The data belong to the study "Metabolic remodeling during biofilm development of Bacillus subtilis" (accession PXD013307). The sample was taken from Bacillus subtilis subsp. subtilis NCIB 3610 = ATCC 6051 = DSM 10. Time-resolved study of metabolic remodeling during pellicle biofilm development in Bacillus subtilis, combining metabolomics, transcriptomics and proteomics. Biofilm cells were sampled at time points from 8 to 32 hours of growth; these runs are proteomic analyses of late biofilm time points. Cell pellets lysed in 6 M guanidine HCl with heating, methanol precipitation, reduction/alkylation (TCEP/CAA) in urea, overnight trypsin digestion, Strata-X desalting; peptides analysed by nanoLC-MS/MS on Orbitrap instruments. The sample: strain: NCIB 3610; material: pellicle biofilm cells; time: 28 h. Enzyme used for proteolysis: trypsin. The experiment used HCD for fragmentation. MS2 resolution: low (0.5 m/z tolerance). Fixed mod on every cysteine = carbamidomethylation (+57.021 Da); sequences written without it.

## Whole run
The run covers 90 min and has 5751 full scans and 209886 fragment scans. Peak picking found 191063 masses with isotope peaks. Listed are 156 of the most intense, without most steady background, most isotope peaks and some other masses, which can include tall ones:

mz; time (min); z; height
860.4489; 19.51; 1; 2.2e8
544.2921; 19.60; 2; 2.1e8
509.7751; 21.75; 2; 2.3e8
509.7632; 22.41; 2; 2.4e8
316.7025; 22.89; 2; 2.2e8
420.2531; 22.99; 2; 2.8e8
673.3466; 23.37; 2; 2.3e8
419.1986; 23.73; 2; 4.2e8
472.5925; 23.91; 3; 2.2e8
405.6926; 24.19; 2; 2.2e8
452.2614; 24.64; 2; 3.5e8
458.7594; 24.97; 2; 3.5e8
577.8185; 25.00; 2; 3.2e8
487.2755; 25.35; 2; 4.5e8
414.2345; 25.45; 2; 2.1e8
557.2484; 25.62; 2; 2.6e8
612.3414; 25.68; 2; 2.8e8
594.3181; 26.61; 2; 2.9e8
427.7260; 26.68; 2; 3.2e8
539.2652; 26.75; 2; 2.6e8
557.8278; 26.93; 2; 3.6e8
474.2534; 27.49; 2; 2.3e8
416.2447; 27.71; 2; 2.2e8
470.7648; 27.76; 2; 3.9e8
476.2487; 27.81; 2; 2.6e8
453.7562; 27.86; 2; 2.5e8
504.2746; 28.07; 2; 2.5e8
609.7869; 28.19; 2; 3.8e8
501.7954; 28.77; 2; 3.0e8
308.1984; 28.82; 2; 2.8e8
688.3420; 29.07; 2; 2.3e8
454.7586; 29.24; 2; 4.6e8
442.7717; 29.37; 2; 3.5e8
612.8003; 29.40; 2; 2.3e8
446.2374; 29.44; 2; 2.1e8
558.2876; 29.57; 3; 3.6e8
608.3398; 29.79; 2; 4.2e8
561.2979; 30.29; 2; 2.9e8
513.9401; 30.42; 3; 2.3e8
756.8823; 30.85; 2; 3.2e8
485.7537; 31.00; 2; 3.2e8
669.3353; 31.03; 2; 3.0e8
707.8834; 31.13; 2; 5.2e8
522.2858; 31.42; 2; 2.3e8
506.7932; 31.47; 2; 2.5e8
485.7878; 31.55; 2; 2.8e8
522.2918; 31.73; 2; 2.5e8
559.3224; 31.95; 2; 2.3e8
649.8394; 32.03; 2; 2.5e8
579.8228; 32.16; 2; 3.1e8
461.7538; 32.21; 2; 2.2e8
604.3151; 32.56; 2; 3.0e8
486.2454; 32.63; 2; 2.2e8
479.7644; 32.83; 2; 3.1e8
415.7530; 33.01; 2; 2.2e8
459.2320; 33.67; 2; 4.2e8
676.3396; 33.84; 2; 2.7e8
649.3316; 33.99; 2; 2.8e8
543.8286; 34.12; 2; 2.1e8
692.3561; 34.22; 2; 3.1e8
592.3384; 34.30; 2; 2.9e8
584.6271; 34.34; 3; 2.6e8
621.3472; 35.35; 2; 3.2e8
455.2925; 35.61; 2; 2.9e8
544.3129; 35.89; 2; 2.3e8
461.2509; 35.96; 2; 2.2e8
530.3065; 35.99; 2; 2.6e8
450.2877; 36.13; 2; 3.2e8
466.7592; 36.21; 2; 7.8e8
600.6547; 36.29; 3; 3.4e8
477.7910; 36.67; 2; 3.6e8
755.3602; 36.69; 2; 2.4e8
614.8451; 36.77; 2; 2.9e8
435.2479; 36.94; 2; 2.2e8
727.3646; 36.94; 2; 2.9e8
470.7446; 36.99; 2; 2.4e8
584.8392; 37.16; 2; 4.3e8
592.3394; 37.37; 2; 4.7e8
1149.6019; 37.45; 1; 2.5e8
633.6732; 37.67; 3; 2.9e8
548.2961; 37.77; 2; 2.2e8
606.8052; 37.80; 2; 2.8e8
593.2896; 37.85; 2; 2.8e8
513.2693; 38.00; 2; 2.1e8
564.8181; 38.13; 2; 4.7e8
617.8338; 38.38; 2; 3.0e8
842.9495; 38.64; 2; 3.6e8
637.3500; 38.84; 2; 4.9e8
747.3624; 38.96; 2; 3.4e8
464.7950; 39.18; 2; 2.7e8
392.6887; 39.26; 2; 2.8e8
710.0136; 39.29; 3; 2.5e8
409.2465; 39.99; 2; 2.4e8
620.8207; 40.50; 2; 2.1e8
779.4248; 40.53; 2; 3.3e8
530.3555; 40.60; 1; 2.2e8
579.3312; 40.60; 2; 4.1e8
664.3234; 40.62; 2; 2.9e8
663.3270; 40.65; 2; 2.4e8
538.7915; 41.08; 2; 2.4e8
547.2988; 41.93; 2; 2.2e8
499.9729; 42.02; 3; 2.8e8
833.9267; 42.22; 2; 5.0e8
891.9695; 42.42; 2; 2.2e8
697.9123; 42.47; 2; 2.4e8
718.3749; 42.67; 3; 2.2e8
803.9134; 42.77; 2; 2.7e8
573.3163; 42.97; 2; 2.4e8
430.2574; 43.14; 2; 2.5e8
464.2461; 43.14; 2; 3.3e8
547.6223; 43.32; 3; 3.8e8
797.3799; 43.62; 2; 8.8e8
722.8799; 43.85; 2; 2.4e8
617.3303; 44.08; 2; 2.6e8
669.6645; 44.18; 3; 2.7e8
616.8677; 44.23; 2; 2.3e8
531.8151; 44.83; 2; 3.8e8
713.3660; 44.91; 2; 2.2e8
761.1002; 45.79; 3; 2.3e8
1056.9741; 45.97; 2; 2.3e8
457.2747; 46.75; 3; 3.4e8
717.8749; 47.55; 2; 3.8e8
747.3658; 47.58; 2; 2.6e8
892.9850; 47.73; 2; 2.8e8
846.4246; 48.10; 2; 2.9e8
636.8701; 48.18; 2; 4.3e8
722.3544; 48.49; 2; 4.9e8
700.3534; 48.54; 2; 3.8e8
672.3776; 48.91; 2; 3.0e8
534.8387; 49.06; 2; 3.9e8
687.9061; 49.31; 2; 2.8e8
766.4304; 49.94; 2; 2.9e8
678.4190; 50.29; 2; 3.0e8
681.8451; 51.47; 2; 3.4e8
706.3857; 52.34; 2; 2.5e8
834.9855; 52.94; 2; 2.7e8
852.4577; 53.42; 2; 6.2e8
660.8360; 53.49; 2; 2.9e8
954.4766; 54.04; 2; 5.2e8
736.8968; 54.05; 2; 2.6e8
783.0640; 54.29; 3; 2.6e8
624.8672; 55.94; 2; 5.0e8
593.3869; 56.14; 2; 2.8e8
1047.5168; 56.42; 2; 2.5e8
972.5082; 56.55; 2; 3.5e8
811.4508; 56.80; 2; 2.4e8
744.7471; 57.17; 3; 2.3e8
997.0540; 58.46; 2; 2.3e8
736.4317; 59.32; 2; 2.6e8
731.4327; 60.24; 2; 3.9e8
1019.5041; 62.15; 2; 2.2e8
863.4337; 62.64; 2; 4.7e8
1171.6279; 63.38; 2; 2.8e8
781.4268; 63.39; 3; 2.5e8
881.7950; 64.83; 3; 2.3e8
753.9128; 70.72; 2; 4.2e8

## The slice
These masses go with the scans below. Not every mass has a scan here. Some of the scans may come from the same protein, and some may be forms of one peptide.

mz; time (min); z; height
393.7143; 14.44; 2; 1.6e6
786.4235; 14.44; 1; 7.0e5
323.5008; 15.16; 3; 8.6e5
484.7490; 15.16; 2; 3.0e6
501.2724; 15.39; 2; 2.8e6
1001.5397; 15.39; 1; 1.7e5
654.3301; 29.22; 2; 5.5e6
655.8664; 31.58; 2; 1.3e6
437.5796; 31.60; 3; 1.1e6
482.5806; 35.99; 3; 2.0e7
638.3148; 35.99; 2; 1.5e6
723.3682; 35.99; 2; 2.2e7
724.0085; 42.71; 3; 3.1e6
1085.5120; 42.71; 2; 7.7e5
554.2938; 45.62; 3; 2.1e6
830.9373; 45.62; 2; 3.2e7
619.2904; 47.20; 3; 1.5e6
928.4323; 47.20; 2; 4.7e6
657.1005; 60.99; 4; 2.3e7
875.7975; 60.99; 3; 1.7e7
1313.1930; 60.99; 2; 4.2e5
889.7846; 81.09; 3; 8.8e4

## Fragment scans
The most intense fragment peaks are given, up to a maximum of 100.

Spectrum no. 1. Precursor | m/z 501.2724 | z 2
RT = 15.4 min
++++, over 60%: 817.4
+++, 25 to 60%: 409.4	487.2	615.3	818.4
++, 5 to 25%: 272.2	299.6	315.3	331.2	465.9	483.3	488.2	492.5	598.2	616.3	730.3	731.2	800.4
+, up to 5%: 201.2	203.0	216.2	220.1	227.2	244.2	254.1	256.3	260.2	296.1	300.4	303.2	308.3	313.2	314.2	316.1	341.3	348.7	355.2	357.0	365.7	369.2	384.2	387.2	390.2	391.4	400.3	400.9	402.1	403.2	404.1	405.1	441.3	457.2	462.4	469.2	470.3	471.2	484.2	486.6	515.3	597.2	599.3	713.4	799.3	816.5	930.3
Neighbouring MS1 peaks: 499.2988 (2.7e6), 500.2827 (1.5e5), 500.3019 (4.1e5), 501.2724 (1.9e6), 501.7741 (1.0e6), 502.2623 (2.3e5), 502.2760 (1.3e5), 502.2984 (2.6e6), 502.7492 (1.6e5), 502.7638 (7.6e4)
Fragment assignments:
b3	272.2
y2	303.2
y5 2+	308.3
y6 2+	365.7
b4	387.2
y3	390.2
y7 2+	409.4
y8 2+	465.9
y4-NH3	470.3
y4	487.2
y4 isotope	488.2
precursor-H2O 2+	492.5
b5	515.3
y5	615.3
y5 isotope	616.3
y6	730.3
y6 isotope	731.2
y7-NH3	800.4
y7	817.4
y7 isotope	818.4
Match: AISDQPSKR
Assignment confidence: 0.99
Source protein: Aspartokinase 2 (lysC, P08495)

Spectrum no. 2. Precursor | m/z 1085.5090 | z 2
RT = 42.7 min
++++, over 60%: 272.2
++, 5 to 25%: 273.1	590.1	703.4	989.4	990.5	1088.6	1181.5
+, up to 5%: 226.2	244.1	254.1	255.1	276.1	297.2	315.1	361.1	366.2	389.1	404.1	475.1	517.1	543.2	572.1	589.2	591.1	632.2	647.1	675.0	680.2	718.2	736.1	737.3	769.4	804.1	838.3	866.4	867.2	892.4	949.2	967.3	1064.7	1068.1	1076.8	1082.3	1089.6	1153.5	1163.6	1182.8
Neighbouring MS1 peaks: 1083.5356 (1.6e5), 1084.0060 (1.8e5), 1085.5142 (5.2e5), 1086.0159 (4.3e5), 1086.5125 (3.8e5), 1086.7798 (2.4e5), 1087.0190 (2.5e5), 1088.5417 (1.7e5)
Fragment assignments:
y2-NH3	255.1
y2	272.2
b3-H2O	297.2
b4	475.1
y5	589.2
b5	590.1
b5 isotope	591.1
b6	703.4
y6-H2O	718.2
y6	736.1
y6 isotope	737.3
a7	838.3
b7	866.4
b7 isotope	867.2
y8	892.4
b8	967.3
y9	989.4
y9 isotope	990.5
b9	1082.3
y10	1088.6
y10 isotope	1089.6
b10	1181.5
Match: ADKCDIYTDVPGVFTTDPR
Assignment confidence: 0.99
Source protein: Aspartokinase 2 (lysC, P08495)

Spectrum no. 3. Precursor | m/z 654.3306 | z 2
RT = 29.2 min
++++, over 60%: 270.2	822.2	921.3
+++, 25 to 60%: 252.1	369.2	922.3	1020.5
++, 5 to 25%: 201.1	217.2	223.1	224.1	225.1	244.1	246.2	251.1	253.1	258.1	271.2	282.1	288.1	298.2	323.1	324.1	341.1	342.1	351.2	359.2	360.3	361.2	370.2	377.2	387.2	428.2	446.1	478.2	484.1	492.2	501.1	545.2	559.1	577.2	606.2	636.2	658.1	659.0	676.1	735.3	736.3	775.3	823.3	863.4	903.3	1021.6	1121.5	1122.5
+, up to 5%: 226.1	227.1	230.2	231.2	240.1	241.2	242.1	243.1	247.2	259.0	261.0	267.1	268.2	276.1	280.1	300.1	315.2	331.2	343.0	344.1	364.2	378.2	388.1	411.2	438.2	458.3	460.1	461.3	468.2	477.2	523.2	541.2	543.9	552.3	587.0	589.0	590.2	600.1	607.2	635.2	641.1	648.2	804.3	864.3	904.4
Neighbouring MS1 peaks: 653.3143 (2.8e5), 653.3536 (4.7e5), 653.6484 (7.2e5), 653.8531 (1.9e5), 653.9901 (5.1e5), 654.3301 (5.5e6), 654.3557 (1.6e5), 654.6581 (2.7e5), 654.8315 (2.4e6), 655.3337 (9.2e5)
Fragment assignments:
y2	246.2
b3-H2O	270.2
b3	288.1
a4 or y3-H2O	359.2
b4-H2O	369.2
y3	377.2
y3 isotope	378.2
b4	387.2
b4 isotope	388.1
a5	458.3
b5-H2O	468.2
y4	492.2
y5	606.2
y5 isotope	607.2
y6	735.3
y6 isotope	736.3
y7-H2O	804.3
y7	822.2
y7 isotope	823.3
y8	921.3
y8 isotope	922.3
y9	1020.5
y9 isotope	1021.6
y10	1121.5
y10 isotope	1122.5
Match: VSTVVSENDMVK
Assignment confidence: 0.99
Source protein: Aspartokinase 2 (lysC, P08495)

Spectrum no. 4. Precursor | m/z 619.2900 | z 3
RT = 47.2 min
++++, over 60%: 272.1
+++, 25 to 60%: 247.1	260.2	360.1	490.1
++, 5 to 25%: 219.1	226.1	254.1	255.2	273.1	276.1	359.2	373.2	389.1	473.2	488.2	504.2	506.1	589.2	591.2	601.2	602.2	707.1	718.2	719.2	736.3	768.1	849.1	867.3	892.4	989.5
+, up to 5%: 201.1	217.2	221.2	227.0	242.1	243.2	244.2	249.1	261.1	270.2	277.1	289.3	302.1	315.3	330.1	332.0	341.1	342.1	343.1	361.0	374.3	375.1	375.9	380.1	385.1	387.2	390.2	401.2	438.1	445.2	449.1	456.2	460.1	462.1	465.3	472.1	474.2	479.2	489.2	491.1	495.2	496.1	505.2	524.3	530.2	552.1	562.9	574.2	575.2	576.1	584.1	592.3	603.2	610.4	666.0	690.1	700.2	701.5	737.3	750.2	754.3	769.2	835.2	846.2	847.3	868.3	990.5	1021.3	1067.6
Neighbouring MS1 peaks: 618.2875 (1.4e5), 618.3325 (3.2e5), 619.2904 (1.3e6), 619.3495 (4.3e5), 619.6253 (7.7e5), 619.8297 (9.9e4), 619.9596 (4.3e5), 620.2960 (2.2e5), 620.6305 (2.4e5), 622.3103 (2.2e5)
Relative to scan 2, this peptide measures about 314.16 Da lighter. The peaks in common include scan 2's y2, y5, y6, y8 and y9. Moved by the same mass: scan 2's b5 to 276.1 (b2 here), b6 to 389.1 (b3 here), b10 to 867.3 (b7 here).
Fragment assignments:
y2-H2O	254.1
y2	272.1
b2	276.1
y3	387.2
b3	389.1
b3 isotope	390.2
y4	488.2
y4 isotope	489.2
y9 2+	495.2
y5	589.2
y6-H2O	718.2
y6-H2O isotope	719.2
y6	736.3
y6 isotope	737.3
b6-H2O	750.2
b7	867.3
b7 isotope	868.3
y8	892.4
y9	989.5
y9 isotope	990.5
b9	1021.3
Match: CDIYTDVPGVFTTDPR
Assignment confidence: 0.99
Source protein: Aspartokinase 2 (lysC, P08495)

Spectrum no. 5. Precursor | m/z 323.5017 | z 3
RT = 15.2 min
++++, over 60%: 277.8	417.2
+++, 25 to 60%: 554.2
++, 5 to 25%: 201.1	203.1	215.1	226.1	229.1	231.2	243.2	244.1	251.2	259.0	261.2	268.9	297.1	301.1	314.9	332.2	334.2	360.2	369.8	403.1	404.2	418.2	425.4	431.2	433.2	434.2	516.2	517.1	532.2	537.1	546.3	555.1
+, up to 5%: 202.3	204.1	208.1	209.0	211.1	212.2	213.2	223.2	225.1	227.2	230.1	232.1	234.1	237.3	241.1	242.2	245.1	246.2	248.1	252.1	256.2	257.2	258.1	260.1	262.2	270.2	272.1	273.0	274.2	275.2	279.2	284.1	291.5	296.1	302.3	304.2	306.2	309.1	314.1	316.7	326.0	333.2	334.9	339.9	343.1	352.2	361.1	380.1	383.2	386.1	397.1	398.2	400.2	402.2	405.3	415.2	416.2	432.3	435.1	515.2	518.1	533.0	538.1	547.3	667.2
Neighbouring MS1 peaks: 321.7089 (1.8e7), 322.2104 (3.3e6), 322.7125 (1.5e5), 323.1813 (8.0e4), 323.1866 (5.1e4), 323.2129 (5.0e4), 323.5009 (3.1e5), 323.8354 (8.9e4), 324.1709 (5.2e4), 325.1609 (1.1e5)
Fragment assignments:
a2	203.1
y2	246.2
y5 2+	277.8
y3	360.2
y3 isotope	361.1
b4	415.2
y4	417.2
y4 isotope	418.2
y8-H2O 2+	425.4
y5	554.2
y5 isotope	555.1
Match: TEAIHGNAR
Assignment confidence: 0.99
Source protein: Aspartokinase 2 (lysC, P08495)

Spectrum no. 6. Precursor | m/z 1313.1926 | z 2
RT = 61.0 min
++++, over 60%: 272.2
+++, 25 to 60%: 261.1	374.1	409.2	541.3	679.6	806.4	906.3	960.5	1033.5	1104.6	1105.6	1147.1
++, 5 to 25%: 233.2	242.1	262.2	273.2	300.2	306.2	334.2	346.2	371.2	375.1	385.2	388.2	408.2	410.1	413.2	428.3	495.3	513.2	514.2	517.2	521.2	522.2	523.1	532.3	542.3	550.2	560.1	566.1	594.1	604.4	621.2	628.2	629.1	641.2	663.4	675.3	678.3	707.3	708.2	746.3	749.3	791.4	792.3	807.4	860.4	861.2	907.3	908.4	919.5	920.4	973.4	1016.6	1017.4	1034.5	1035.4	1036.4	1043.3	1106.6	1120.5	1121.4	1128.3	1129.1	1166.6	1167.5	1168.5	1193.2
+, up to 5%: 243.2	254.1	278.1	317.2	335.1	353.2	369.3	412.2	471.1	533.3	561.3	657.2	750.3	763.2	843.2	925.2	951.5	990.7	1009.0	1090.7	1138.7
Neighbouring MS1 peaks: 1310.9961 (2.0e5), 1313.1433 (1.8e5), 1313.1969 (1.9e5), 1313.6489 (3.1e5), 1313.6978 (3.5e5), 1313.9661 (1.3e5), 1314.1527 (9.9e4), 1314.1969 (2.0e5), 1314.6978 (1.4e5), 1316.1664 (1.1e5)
Fragment assignments:
b2	242.1
y2-H2O	254.1
y2	272.2
b3-H2O	353.2
b3	371.2
y3	409.2
b4	428.3
a5	513.2
y4	522.2
y4 isotope	523.1
b5	541.3
y5	621.2
b6	628.2
y6	678.3
y7	749.3
b7	791.4
y8	806.4
y8 isotope	807.4
b8	906.3
b8 isotope	907.3
y9	919.5
y10-NH3	1016.6
y10	1033.5
y10 isotope	1034.5
b9	1035.4
b9 isotope	1036.4
y11	1104.6
y21 2+	1128.3
b10	1166.6
b10 isotope	1167.5
Match: KLEGISYDEMLELANLGAGVLHPR
Assignment confidence: 0.99
Source protein: Aspartokinase 2 (lysC, P08495)

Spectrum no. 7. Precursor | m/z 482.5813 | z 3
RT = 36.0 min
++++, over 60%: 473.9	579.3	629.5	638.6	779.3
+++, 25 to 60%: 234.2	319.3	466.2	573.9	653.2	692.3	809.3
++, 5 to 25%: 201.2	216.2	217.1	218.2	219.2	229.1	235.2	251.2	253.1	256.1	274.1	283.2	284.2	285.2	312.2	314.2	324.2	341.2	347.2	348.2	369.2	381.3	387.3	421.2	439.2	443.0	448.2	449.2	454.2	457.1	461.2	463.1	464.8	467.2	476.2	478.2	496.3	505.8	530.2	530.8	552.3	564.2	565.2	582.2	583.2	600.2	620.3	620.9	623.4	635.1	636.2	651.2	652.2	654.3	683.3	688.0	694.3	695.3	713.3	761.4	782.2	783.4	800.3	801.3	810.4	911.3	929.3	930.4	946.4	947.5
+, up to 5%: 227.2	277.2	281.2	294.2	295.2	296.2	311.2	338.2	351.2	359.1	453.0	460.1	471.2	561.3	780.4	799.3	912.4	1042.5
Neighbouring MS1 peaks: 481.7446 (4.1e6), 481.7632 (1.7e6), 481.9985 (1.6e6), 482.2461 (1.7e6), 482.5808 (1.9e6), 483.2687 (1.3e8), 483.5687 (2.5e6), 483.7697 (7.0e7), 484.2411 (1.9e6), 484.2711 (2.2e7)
Fragment assignments:
y2-NH3	217.1
y2	234.2
y5 2+	312.2
b6 2+	319.3
y3	347.2
b4-H2O	369.2
b4	387.3
y8-H2O 2+	464.8
y8 2+	473.9
y4	476.2
y9 2+	530.2
y10 2+	573.9
y5	623.4
y11-H2O 2+	629.5
y11 2+	638.6
y12 2+	688.0
y6	694.3
y6 isotope	695.3
y7	809.3
y7 isotope	810.4
y8-NH3	929.3
y8-NH3 isotope	930.4
y8	946.4
y8 isotope	947.5
Match: AVESLHDAFELSK
Assignment confidence: 0.99
Source protein: Aspartokinase 2 (lysC, P08495)

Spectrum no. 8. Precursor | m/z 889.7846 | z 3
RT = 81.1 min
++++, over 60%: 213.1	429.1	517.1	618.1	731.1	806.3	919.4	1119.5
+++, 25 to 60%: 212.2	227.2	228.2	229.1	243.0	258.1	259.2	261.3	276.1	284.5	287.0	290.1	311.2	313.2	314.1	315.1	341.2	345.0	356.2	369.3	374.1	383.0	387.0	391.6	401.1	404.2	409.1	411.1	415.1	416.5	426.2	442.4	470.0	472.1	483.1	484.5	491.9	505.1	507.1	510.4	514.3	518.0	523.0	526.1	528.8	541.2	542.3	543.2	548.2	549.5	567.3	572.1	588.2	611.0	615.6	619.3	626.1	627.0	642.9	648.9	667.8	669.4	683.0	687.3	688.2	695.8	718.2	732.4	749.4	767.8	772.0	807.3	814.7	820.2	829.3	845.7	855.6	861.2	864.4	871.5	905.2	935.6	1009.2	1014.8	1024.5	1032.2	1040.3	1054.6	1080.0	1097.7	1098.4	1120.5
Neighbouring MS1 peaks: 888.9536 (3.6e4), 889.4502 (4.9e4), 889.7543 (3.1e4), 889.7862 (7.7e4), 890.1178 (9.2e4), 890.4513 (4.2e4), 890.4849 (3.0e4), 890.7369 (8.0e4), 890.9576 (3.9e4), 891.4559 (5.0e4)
Fragment assignments:
y2	276.1
y3	404.2
b4	523.0
y5	588.2
b12 2+ or y12 2+	667.8
b13 2+	718.2
y14-H2O 2+	772.0
y7	806.3
y7 isotope	807.3
b7	820.2
y8	919.4
b19 2+	1040.3
y10	1119.5
y10 isotope	1120.5
Match: EM(ox)DMLLATGEQVTISLLSMALQEK
Assignment confidence: 0.55
Could also be: EMDM(ox)LLATGEQVTISLLSMALQEK (0.45)
Source protein: Aspartokinase 2 (lysC, P08495)

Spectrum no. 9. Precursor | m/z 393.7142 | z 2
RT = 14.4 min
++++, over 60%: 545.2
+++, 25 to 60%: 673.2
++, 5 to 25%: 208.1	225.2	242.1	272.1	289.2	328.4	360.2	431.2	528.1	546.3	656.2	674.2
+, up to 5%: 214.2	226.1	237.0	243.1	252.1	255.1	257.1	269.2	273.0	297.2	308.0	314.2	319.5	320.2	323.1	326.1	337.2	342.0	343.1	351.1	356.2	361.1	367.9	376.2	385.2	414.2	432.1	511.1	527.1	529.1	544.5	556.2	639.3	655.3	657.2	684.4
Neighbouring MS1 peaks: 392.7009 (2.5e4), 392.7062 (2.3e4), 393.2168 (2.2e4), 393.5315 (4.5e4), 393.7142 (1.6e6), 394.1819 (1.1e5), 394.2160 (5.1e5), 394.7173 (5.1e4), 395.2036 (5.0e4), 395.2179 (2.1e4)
Fragment assignments:
a2	214.2
b2-NH3	225.2
b2	242.1
y2-NH3	272.1
y2	289.2
a3	328.4
y3-NH3	343.1
b3	356.2
y3	360.2
y3 isotope	361.1
y4	431.2
y4 isotope	432.1
y5-NH3	528.1
y5-NH3 isotope	529.1
y5	545.2
y5 isotope	546.3
y6-NH3	656.2
y6-NH3 isotope	657.2
y6	673.2
y6 isotope	674.2
Match: IQNAANR
Assignment confidence: 0.99
Source protein: Aspartokinase 2 (lysC, P08495)

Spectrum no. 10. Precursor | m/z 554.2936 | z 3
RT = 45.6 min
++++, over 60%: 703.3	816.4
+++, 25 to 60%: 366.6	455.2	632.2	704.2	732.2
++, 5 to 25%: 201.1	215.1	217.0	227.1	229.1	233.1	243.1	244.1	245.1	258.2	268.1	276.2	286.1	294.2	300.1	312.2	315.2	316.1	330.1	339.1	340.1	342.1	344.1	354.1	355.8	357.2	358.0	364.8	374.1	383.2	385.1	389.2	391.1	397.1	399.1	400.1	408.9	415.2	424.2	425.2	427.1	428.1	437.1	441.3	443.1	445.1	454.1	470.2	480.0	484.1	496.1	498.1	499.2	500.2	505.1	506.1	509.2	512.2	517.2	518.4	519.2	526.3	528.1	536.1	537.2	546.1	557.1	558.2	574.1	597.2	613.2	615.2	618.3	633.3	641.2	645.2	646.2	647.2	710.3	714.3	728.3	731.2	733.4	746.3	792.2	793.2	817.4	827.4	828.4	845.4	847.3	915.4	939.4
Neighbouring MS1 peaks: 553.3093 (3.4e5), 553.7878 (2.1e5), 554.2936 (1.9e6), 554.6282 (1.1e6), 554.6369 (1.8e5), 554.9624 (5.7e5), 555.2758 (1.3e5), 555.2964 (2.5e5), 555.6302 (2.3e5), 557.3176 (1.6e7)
Fragment assignments:
b2	215.1
y2	276.2
b3-H2O	312.2
b3	330.1
y3	389.2
y7 2+	408.9
b4	443.1
y4	517.2
b5	558.2
y5	632.2
y5 isotope	633.3
b6-H2O	641.2
y6	703.3
y6 isotope	704.2
b7	746.3
y7	816.4
y7 isotope	817.4
b8	845.4
y8	915.4
Match: ITDIDTSVLADQLEK
Assignment confidence: 0.99
Source protein: Aspartokinase 2 (lysC, P08495)

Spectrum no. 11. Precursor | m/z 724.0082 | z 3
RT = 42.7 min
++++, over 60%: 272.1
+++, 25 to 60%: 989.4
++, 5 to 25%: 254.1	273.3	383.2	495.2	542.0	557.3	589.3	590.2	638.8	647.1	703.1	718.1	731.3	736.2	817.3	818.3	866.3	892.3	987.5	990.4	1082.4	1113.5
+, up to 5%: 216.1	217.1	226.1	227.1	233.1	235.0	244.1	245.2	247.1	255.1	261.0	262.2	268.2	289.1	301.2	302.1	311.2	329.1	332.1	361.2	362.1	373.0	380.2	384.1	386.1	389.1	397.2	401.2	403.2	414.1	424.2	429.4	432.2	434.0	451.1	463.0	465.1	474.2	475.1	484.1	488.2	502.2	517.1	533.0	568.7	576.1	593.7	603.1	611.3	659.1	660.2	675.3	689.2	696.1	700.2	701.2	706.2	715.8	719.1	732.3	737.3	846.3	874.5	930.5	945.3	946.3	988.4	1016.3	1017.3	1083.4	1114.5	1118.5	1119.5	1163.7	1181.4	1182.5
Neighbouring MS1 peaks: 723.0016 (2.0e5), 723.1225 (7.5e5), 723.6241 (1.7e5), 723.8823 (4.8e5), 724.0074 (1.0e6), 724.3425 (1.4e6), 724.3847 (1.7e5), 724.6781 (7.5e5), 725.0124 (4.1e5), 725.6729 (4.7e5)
The same neutral mass as scan 2, in a different charge state and at about the same time. Shared peaks include scan 2's b6, b7, b9, b10, y2, y5, y6 and y9.
Fragment assignments:
y2-H2O	254.1
y2	272.1
b4	475.1
y4	488.2
y5	589.3
b6	703.1
y6	736.2
y6 isotope	737.3
y7-H2O	817.3
y7-H2O isotope	818.3
b7	866.3
y9	989.4
y9 isotope	990.4
b9	1082.4
b9 isotope	1083.4
b10	1181.4
Match: ADKCDIYTDVPGVFTTDPR
Assignment confidence: 0.99
Source protein: Aspartokinase 2 (lysC, P08495)

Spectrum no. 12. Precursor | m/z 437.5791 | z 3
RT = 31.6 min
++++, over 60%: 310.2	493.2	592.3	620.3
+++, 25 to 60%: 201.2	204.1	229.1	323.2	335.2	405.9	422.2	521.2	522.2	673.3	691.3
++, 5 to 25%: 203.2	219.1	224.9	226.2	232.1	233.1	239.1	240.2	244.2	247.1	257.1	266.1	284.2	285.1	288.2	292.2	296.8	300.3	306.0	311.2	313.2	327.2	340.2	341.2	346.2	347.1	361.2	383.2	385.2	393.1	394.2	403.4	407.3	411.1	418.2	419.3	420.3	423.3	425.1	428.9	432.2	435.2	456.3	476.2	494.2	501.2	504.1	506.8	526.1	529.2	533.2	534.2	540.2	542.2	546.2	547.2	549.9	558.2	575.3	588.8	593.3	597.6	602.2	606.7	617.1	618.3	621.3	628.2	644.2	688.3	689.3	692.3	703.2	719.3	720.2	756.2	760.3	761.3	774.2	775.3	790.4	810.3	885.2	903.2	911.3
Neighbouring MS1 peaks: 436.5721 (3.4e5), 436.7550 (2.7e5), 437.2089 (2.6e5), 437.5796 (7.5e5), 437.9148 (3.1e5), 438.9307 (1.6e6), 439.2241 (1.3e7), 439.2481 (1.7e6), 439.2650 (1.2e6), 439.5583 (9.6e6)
Fragment assignments:
y2	204.1
y6 2+	296.8
b3-NH3	306.0
b3	323.2
y3	335.2
y7 2+	346.2
a4	394.2
b4	422.2
b4 isotope	423.3
y5-NH3	476.2
y5	493.2
y5 isotope	494.2
b5	521.2
b5 isotope	522.2
y6	592.3
y6 isotope	593.3
b6	620.3
b6 isotope	621.3
y7	691.3
y7 isotope	692.3
b7	719.3
b7 isotope	720.2
y8	790.4
Match: GHQVVVVVSAMGK
Assignment confidence: 0.99
Source protein: Aspartokinase 2 (lysC, P08495)

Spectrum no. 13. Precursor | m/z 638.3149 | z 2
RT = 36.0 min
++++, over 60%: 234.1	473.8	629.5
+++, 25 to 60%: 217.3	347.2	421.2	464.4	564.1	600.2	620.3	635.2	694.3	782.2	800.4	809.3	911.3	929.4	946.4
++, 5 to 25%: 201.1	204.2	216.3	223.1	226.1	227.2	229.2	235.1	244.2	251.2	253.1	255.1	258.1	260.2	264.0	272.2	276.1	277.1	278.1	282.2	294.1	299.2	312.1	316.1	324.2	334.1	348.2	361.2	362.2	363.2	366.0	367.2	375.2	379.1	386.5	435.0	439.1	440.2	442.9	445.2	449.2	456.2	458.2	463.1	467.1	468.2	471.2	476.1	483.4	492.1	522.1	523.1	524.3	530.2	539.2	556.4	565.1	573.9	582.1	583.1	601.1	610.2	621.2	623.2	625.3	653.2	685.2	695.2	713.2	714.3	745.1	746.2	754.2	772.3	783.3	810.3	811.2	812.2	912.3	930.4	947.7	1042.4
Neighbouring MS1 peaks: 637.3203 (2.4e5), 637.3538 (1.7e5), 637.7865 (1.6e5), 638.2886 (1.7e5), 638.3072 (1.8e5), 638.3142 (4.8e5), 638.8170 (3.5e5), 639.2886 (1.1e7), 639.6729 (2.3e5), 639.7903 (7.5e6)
Against scan 7, the neutral mass is about 170.11 Da lighter. The two peak together, so the shorter may have broken off the longer in the ion source. Recurring here: that scan's y4, y5, y6, y7, y8, y8 2+, y9 2+ and y10 2+.
Fragment assignments:
y2	234.1
b3-H2O or y5 2+	312.1
y3	347.2
b4-H2O	449.2
y4-H2O	458.2
b4	467.1
y8 2+	473.8
y4	476.1
y9 2+	530.2
b5-H2O	564.1
b5-H2O isotope	565.1
y10 2+	573.9
b5	582.1
b5 isotope	583.1
y5	623.2
precursor-H2O 2+	629.5
b6-H2O	635.2
b6	653.2
y6	694.3
y6 isotope	695.2
b7	800.4
y7	809.3
y7 isotope	810.3
b8-H2O	911.3
b8-H2O isotope	912.3
b8	929.4
b8 isotope	930.4
y8	946.4
b9	1042.4
Match: ESLHDAFELSK
Assignment confidence: 0.99
Source protein: Aspartokinase 2 (lysC, P08495)

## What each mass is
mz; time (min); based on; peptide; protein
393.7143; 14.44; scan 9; IQNAANR; lysC
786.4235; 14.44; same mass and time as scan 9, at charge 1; IQNAANR; lysC
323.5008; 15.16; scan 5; TEAIHGNAR; lysC
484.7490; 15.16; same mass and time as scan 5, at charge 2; TEAIHGNAR; lysC
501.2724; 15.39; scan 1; AISDQPSKR; lysC
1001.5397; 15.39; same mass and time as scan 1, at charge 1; AISDQPSKR; lysC
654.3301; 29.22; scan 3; VSTVVSENDMVK; lysC
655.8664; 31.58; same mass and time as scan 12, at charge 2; GHQVVVVVSAMGK; lysC
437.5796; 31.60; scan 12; GHQVVVVVSAMGK; lysC
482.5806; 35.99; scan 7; AVESLHDAFELSK; lysC
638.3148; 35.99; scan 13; ESLHDAFELSK; lysC
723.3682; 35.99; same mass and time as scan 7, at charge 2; AVESLHDAFELSK; lysC
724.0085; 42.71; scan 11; ADKCDIYTDVPGVFTTDPR; lysC
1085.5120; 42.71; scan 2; ADKCDIYTDVPGVFTTDPR; lysC
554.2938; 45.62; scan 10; ITDIDTSVLADQLEK; lysC
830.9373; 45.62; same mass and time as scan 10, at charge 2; ITDIDTSVLADQLEK; lysC
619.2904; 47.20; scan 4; CDIYTDVPGVFTTDPR; lysC
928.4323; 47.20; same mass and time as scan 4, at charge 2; CDIYTDVPGVFTTDPR; lysC
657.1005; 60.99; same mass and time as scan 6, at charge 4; KLEGISYDEMLELANLGAGVLHPR; lysC
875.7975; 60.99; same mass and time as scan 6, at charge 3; KLEGISYDEMLELANLGAGVLHPR; lysC
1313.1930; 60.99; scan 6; KLEGISYDEMLELANLGAGVLHPR; lysC
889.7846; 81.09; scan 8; EM(ox)DMLLATGEQVTISLLSMALQEK (site uncertain); lysC

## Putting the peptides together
- Scans 1, 2, 3, 4, 5, 6, 7, 8, 9, 10, 11, 12 and 13: 12 peptides of Aspartokinase 2 (lysC, P08495). These scans cover residues 19-25, 33-45, 56-88, 104-127, 166-184, 191-214 and 379-403 of its 408 residues.